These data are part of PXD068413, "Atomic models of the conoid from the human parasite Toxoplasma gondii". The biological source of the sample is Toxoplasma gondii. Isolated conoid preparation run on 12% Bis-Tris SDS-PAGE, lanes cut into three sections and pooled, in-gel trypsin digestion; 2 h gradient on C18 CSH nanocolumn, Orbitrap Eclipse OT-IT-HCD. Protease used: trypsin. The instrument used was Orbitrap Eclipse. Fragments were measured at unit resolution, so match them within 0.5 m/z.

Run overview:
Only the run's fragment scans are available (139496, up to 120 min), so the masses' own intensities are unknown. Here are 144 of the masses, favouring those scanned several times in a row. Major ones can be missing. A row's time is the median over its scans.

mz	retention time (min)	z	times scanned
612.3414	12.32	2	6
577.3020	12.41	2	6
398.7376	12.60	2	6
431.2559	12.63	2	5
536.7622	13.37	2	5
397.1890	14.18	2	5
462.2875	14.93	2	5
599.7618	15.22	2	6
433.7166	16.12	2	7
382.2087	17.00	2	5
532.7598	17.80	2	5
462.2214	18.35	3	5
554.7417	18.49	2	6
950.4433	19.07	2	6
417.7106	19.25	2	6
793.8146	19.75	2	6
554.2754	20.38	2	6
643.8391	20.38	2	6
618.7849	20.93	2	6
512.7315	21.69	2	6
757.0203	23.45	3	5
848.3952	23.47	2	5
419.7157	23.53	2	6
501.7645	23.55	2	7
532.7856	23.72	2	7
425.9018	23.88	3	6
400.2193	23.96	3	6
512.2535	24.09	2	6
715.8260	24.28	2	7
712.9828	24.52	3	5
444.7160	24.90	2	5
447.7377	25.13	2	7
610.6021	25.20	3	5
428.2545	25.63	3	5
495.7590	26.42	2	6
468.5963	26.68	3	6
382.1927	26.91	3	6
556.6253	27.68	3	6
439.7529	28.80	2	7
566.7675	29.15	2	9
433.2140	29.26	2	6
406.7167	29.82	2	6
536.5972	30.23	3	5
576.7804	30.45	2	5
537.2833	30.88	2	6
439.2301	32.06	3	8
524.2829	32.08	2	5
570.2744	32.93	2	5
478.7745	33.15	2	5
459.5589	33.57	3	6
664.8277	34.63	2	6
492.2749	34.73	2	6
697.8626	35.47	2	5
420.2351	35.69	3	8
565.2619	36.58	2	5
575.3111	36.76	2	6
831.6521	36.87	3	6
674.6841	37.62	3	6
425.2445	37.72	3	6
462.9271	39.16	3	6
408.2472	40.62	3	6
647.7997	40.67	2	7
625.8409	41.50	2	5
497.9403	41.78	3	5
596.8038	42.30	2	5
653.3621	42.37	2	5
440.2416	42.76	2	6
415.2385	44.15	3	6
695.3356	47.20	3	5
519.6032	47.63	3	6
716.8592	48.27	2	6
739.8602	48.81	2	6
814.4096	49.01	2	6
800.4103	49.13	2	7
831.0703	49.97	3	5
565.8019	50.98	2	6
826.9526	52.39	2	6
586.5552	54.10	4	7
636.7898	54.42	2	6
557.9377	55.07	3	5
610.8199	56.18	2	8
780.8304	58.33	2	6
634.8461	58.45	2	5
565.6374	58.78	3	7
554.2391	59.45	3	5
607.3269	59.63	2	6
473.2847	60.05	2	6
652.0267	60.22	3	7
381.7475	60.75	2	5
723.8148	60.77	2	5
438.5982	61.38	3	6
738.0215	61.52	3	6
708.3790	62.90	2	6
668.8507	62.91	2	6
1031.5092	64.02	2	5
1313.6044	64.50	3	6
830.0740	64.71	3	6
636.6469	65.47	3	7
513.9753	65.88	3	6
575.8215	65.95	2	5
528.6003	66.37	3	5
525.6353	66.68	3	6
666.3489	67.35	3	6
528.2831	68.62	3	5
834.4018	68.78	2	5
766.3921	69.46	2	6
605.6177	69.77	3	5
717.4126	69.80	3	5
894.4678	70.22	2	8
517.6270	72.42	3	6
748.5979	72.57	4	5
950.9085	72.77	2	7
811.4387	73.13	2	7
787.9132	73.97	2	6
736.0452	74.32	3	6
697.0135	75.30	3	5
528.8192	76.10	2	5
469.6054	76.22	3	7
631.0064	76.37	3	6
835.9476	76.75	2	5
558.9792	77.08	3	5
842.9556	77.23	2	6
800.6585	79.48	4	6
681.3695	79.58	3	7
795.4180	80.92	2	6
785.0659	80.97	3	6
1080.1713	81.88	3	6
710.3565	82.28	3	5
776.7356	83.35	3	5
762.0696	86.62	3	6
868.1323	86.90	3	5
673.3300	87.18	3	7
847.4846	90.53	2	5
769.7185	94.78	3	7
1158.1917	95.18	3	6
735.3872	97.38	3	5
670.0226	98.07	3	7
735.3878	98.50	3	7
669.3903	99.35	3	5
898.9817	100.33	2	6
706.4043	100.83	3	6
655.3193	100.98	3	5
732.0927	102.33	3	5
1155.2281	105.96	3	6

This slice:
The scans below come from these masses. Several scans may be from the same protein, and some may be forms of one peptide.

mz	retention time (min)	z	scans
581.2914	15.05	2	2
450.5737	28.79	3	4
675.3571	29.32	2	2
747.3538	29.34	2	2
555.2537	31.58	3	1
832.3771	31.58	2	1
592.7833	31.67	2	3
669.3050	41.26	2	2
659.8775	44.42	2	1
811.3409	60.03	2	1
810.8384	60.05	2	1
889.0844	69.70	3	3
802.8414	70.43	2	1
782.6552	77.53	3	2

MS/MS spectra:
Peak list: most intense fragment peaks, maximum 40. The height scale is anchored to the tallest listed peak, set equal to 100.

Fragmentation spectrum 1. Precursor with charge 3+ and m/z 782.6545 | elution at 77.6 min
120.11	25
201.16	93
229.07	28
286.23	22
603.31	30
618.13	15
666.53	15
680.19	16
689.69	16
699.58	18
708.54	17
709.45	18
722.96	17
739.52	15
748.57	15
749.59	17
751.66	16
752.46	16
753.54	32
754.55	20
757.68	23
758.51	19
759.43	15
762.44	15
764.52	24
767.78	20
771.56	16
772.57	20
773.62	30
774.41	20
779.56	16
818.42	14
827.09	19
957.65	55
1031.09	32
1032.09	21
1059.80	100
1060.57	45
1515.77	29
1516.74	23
Best hit: DLGFGGFHPDDSSENYC[Carbamidomethyl]WSR (prob. 90%)
Matched peaks: immonium F = 120.11, a2 = 201.16, b2 = 229.07, b3 = 286.23, y12-18(2+) = 749.59, y5 = 771.56, b15-18(2+) = 779.56, y13(2+) = 827.09, y16(2+) = 957.65, y17(2+) = 1031.09, y18(2+) = 1059.80, y12 = 1515.77, y12 M+1 = 1516.74

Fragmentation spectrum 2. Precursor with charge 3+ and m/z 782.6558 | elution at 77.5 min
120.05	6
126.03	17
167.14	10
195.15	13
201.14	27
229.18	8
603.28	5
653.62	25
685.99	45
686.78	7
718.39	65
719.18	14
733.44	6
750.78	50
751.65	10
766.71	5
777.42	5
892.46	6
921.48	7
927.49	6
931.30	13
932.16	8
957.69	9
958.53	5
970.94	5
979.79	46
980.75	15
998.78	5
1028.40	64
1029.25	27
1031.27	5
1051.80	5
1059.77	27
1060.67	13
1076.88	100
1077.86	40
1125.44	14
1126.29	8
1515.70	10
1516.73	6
The same precursor as scan 1 and at about the same time. Recurring here: scan 1's b2, y12, y16(2+), y17(2+) and y18(2+).
Best hit: DLGFGGFHPDDSSENYC[Carbamidomethyl]WSR (prob. 60%)
Matched peaks: immonium F = 120.05, a2 = 201.14, b2 = 229.18, y16(2+) = 957.69, y17(2+) = 1031.27, y18(2+) = 1059.77, y12 = 1515.70, y12 M+1 = 1516.73

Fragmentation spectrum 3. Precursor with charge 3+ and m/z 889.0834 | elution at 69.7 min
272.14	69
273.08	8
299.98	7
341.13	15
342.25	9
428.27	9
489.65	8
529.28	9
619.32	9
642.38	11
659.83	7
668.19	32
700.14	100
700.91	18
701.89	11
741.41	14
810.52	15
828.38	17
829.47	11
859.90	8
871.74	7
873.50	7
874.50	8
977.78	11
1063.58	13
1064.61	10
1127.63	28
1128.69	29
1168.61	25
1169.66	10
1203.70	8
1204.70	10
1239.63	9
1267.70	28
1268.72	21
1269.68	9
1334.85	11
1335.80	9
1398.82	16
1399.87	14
Best hit: HEM[Oxidation]DIVSPDQVPPM[Oxidation]AIGFQGPDPR (prob. 90%)
Matched peaks: y2 = 272.14, b4 = 529.28, b5 = 642.38, y13(2+) = 700.14, b6 = 741.41, b7-18 = 810.52, b7 = 828.38, b7 M+1 = 829.47, y8 = 873.50, b10 = 1168.61, b10 M+1 = 1169.66, y11 = 1204.70, a11 = 1239.63, b11 = 1267.70, b11 M+1 = 1268.72, y13 = 1398.82, y13 M+1 = 1399.87

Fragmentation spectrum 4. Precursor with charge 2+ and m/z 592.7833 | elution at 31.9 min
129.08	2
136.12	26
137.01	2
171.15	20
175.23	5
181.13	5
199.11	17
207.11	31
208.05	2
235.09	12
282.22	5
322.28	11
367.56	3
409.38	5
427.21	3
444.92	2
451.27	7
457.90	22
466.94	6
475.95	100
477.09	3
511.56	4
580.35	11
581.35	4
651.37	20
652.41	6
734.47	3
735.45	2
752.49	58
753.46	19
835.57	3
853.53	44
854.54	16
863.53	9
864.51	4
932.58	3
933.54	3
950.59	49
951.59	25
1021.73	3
Best hit: YAPTTAEEFR (prob. 99%)
Matched peaks: y1 = 175.23, a2 = 207.11, b2 = 235.09, y2 = 322.28, y7(2+) = 427.21, y3 = 451.27, y8-18(2+) = 466.94, y8(2+) = 475.95, y9(2+) = 511.56, y4 = 580.35, y4 M+1 = 581.35, y5 = 651.37, y5 M+1 = 652.41, y6 = 752.49, y6 M+1 = 753.46, y7 = 853.53, y7 M+1 = 854.54, b8 = 863.53, b8 M+1 = 864.51, y8-18 = 932.58, y8 = 950.59, y8 M+1 = 951.59, y9 = 1021.73

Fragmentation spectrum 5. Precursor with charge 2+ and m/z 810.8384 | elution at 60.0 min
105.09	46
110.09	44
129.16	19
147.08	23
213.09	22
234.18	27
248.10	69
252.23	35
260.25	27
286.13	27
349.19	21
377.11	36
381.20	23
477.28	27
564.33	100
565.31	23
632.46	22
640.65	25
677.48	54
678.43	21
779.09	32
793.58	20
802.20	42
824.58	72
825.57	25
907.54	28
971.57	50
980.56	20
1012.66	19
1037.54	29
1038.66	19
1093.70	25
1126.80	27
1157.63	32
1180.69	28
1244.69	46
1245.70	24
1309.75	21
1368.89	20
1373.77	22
Best hit: SC[Carbamidomethyl]ESWM[Oxidation]FLSQDSK (prob. 99%)
Matched peaks: y1-18 = 129.16, y1 = 147.08, y2 = 234.18, b2 = 248.10, a3 or y3 = 349.19, b3 = 377.11, y4 = 477.28, y5 = 564.33, y5 M+1 = 565.31, y6 = 677.48, y6 M+1 = 678.43, precursor-18(2+) = 802.20, y7 = 824.58, y7 M+1 = 825.57, y8 = 971.57, y9 = 1157.63, y10 = 1244.69, y10 M+1 = 1245.70, y11 = 1373.77

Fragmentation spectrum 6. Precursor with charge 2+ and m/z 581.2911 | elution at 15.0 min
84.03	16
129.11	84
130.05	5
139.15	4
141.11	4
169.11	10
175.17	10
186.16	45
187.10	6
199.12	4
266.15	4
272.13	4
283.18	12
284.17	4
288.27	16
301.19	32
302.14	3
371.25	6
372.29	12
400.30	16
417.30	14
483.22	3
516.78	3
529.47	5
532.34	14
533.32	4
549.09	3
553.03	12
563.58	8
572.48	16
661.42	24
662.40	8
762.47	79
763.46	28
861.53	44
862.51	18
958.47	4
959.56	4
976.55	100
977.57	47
Best hit: GKDVTEDELR (prob. 99%)
Matched peaks: b2-17 = 169.11, y1 = 175.17, b2 = 186.16, b3-18 = 283.18, y2 = 288.27, b3 = 301.19, a4 = 372.29, b4 = 400.30, y3 = 417.30, b5-18 = 483.22, y4 = 532.34, y4 M+1 = 533.32, y9(2+) = 553.03, precursor-18(2+) = 572.48, y5 = 661.42, y5 M+1 = 662.40, y6 = 762.47, y6 M+1 = 763.46, y7 = 861.53, y7 M+1 = 862.51, y8-18 = 958.47, y8 = 976.55, y8 M+1 = 977.57

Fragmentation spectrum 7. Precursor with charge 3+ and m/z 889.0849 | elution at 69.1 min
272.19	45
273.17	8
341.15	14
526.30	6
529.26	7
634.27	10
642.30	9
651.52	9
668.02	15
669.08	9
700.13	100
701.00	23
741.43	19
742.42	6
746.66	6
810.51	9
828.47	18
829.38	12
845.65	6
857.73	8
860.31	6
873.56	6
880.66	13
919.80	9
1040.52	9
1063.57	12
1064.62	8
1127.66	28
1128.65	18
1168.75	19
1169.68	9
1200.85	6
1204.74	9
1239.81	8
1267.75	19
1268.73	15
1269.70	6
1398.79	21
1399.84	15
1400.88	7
The same precursor as scan 3. Recurring here: that scan's b7, b10, b11, y2, y8, y11, y13 and y13(2+).
Best hit: HEM[Oxidation]DIVSPDQVPPM[Oxidation]AIGFQGPDPR (prob. 99%)
Matched peaks: y2 = 272.19, b4 = 529.26, b11(2+) = 634.27, b5 = 642.30, y12(2+) or y6-18 = 651.52, y13(2+) = 700.13, b6 = 741.43, b6 M+1 = 742.42, b7-18 = 810.51, b7 = 828.47, b7 M+1 = 829.38, y8 = 873.56, y17(2+) = 919.80, b9 = 1040.52, b10 = 1168.75, b10 M+1 = 1169.68, y11 = 1204.74, a11 = 1239.81, b11 = 1267.75, b11 M+1 = 1268.73, y13 = 1398.79, y13 M+1 = 1399.84

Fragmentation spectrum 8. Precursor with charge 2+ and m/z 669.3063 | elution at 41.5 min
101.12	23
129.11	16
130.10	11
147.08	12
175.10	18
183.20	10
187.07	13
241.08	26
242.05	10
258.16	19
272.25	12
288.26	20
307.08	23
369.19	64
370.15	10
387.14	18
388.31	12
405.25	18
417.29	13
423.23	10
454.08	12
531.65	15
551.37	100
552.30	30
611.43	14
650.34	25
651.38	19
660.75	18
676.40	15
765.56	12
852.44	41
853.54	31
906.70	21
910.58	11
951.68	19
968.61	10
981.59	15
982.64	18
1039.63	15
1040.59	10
Best hit: EEQVSDVPFC[Carbamidomethyl]K (prob. 99%)
Matched peaks: y1-18 = 129.11, y1 = 147.08, b2-18 = 241.08, y2 = 307.08, b3-18 = 369.19, b3 = 387.14, y3 = 454.08, y4 = 551.37, y4 M+1 = 552.30, y5 = 650.34, y6 = 765.56, y7 = 852.44, y8 = 951.68

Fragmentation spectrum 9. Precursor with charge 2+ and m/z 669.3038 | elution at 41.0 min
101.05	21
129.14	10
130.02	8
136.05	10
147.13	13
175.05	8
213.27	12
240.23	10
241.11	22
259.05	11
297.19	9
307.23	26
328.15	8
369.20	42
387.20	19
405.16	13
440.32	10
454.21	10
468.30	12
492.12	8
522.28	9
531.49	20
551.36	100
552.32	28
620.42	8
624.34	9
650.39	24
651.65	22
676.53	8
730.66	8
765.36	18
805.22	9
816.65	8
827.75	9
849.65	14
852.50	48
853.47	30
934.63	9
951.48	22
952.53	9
Same precursor as scan 8. Shared peaks include that scan's y1, y2, y3, y4, y5, y6, y7 and y8.
Best hit: EEQVSDVPFC[Carbamidomethyl]K (prob. 99%)
Matched peaks: y1-18 = 129.14, y1 = 147.13, b2-18 = 241.11, b2 = 259.05, y2 = 307.23, b3-18 = 369.20, b3 = 387.20, y3 = 454.21, b4-18 = 468.30, y4 = 551.36, y4 M+1 = 552.32, y5 = 650.39, y6 = 765.36, y7 = 852.50, y7 M+1 = 853.47, y8 = 951.48, y8 M+1 = 952.53

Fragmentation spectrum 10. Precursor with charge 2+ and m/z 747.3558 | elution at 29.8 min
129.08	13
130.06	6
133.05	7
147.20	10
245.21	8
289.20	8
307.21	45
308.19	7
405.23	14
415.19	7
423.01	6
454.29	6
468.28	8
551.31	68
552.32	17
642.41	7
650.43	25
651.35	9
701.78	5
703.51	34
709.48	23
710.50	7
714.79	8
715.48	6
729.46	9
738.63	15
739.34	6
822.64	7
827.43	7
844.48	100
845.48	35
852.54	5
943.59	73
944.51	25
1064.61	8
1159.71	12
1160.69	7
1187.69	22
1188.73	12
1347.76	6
Compared with scan 8, the neutral mass is about 156.10 Da heavier. Recurring here: that scan's y1, y2, y3, y4, y5 and y7.
Best hit: REEQVSDVPFC[Carbamidomethyl]K (prob. 99%)
Matched peaks: a1 or y1-18 = 129.08, y1 = 147.20, y2-18 = 289.20, y2 = 307.21, b3 = 415.19, b7(2+) = 423.01, y3 = 454.29, y4 = 551.31, y4 M+1 = 552.32, b5 = 642.41, y5 = 650.43, y5 M+1 = 651.35, b6 = 729.46, precursor-18(2+) = 738.63, b7-17 = 827.43, b7 = 844.48, b7 M+1 = 845.48, y7 = 852.54, b8 = 943.59, b8 M+1 = 944.51, a10 = 1159.71, b10 = 1187.69, b10 M+1 = 1188.73, b11 = 1347.76

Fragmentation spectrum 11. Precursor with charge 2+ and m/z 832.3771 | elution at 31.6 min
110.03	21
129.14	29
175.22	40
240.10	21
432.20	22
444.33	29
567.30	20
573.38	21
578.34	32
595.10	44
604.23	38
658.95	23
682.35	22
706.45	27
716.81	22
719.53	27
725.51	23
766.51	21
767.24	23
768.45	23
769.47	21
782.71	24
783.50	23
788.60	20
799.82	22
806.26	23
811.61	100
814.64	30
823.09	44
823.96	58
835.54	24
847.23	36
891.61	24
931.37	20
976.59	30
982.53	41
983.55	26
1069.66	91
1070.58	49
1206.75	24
Best hit: VDDQHSFEQFQQR (prob. 99%)
Matched peaks: immonium H = 110.03, y1 = 175.22, a5 = 567.30, y4 = 578.34, y9(2+) = 604.23, y10-18(2+) = 658.95, b6 = 682.35, y5 = 706.45, y11(2+) = 725.51, precursor-18(2+) = 823.09, y6 = 835.54, y7 = 982.53, y7 M+1 = 983.55, y8 = 1069.66, y8 M+1 = 1070.58, y9 = 1206.75

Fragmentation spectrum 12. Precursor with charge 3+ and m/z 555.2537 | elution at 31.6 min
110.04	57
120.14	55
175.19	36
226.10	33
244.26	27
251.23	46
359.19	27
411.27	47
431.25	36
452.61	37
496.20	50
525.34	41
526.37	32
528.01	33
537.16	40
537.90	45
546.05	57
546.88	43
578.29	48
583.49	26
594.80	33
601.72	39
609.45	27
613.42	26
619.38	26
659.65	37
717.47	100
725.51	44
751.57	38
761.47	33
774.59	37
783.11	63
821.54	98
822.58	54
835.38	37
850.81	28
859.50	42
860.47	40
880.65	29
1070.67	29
Same neutral mass as scan 11, in a different charge state and at about the same time. The peaks in common include scan 11's y1, y4, y6 and y11(2+).
Best hit: VDDQHSFEQFQQR (prob. 99%)
Matched peaks: immonium H = 110.04, immonium F = 120.14, y1 = 175.19, y3 = 431.25, y4 = 578.29, y11(2+) = 725.51, y12(2+) = 783.11, y6 = 835.38

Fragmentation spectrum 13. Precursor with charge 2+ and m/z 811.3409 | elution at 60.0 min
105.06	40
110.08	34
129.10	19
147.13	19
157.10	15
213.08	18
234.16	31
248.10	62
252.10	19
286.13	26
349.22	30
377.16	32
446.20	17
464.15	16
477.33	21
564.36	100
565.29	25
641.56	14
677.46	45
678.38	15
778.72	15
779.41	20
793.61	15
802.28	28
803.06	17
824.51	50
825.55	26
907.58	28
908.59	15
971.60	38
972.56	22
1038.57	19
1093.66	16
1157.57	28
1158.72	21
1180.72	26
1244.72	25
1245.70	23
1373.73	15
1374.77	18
Best hit: SC[Carbamidomethyl]ESWM[Oxidation]FLSQDSK with an M+1 precursor (prob. 99%)
Matched peaks: y1-18 = 129.10, y1 = 147.13, y2 = 234.16, b2 = 248.10, y3 or a3 = 349.22, b3 = 377.16, b4-18 = 446.20, b4 = 464.15, y4 = 477.33, y5 = 564.36, y5 M+1 = 565.29, y6 = 677.46, y6 M+1 = 678.38, b6-18 = 779.41, y7 = 824.51, y7 M+1 = 825.55, y8 = 971.60, y8 M+1 = 972.56, y9 = 1157.57, y9 M+1 = 1158.72, y10 = 1244.72, y10 M+1 = 1245.70, y11 = 1373.73

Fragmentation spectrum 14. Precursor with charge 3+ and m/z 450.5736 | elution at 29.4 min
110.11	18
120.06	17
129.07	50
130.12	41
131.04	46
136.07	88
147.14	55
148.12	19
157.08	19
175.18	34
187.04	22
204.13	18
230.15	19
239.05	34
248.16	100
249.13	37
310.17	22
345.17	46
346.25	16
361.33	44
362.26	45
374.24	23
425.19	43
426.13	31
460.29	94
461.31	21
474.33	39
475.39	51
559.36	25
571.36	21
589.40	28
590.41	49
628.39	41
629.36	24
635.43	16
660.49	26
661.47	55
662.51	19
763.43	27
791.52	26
Best hit: KPTSVDYVDAVR (prob. 90%)
Matched peaks: immonium Y = 136.07, y1-18 = 157.08, y1 = 175.18, b3-17 = 310.17, y3 = 345.17, y4 = 460.29, y4 M+1 = 461.31, y5 = 559.36, b6 = 628.39, b7 = 791.52

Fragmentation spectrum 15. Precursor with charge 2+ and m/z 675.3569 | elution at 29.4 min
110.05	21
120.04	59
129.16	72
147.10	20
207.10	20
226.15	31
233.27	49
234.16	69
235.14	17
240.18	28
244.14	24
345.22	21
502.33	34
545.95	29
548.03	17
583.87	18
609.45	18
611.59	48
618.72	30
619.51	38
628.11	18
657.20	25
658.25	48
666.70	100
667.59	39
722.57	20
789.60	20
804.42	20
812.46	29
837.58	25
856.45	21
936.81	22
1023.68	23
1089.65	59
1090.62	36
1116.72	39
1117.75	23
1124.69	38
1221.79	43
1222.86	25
Best hit: KPTSVDYVDAVR (prob. 99%)
Matched peaks: b2 = 226.15, y3 = 345.22, y11(2+) = 611.59, precursor-18(2+) = 666.70, y6 = 722.57, y7 = 837.58, y8 = 936.81, y9 = 1023.68, y10 = 1124.69, y11 = 1221.79, y11 M+1 = 1222.86

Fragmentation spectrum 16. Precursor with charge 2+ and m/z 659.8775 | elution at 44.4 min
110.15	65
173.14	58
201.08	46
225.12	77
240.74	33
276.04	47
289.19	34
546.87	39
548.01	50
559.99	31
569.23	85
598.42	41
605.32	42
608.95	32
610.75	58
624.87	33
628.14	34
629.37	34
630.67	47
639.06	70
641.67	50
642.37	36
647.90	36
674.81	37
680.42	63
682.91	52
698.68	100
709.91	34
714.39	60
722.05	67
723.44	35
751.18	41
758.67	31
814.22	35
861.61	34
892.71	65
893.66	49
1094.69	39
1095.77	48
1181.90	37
Best hit: HSTTPLLPPLSR (prob. 90%)
Matched peaks: b2 = 225.12, y10(2+) = 548.01, y5 = 569.23, y8 = 892.71, y10 = 1094.69, y11 = 1181.90

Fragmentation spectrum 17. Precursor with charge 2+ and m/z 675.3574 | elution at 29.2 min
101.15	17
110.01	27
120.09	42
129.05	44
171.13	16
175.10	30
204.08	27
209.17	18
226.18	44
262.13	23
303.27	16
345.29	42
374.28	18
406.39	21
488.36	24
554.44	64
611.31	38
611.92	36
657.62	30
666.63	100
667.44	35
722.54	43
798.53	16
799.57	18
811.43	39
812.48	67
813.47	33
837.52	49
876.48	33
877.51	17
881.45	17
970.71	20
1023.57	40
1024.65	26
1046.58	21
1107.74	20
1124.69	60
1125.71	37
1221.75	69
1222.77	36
The same precursor as scan 15 and at about the same time. Recurring here: that scan's b2, y3, y6, y7, y9, y10 and y11.
Best hit: KPTSVDYVDAVR (prob. 99%)
Matched peaks: a1 = 101.15, y1 = 175.10, b2-17 = 209.17, b2 = 226.18, y3 = 345.29, y11(2+) or b6-17 = 611.31, precursor-18(2+) = 666.63, y6 = 722.54, y7 = 837.52, y9 = 1023.57, y9 M+1 = 1024.65, y10-17 = 1107.74, y10 = 1124.69, y10 M+1 = 1125.71, y11 = 1221.75, y11 M+1 = 1222.77

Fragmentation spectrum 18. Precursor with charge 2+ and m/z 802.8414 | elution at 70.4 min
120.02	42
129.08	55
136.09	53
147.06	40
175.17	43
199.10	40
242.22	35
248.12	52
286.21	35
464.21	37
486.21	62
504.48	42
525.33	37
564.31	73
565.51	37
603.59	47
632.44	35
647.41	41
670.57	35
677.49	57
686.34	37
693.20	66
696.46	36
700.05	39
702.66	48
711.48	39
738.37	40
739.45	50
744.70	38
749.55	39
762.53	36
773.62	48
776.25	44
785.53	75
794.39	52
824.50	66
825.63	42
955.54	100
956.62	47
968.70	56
Relative to scan 5, this peptide measures about 15.99 Da lighter. The peaks in common include scan 5's b2, y1, y5, y6 and y7. Shifted by that mass: scan 5's y8 to 955.54.
Best hit: SC[Carbamidomethyl]ESWMFLSQDSK (prob. 99%)
Matched peaks: immonium F = 120.02, y1 = 147.06, b2 = 248.12, b4 = 464.21, y5 = 564.31, y5 M+1 = 565.51, y6 = 677.49, y7 = 824.50, y7 M+1 = 825.63, y8 = 955.54, y8 M+1 = 956.62

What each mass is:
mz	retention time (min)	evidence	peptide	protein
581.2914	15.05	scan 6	GKDVTEDELR	Transmembrane protein (S8F701)
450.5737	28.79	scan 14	KPTSVDYVDAVR	Transmembrane protein (S8F701)
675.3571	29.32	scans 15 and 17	KPTSVDYVDAVR	Transmembrane protein (S8F701)
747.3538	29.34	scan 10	REEQVSDVPFC[Carbamidomethyl]K	Transmembrane protein (S8F701)
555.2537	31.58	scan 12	VDDQHSFEQFQQR	SAP18
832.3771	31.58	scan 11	VDDQHSFEQFQQR	SAP18
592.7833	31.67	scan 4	YAPTTAEEFR	Transmembrane protein (S8F701)
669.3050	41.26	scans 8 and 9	EEQVSDVPFC[Carbamidomethyl]K	Transmembrane protein (S8F701)
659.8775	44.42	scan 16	HSTTPLLPPLSR	SAP18
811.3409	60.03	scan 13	SC[Carbamidomethyl]ESWM[Oxidation]FLSQDSK with an M+1 precursor	Transmembrane protein (S8F701)
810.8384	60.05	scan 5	SC[Carbamidomethyl]ESWM[Oxidation]FLSQDSK	Transmembrane protein (S8F701)
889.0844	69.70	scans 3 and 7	HEM[Oxidation]DIVSPDQVPPM[Oxidation]AIGFQGPDPR	Transmembrane protein (S8F701)
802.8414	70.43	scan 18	SC[Carbamidomethyl]ESWMFLSQDSK	Transmembrane protein (S8F701)
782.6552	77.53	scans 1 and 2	DLGFGGFHPDDSSENYC[Carbamidomethyl]WSR	Transmembrane protein (S8F701)

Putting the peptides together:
- Scans 1, 3, 4, 5, 6, 7, 8, 9, 10, 13, 14, 15, 17 and 18: 8 peptides of Transmembrane protein (TGME49_243690, S8F701). These scans cover residues 213-232, 237-268, 272-284 and 317-352 of its 410 residues. Scan 2 may belong here too.
- Scans 11, 12 and 16: 2 peptides of Sin3-associated polypeptide SAP18 (SAP18, S8F3I3). These scans cover residues 353-364 and 504-516 of its 868 residues.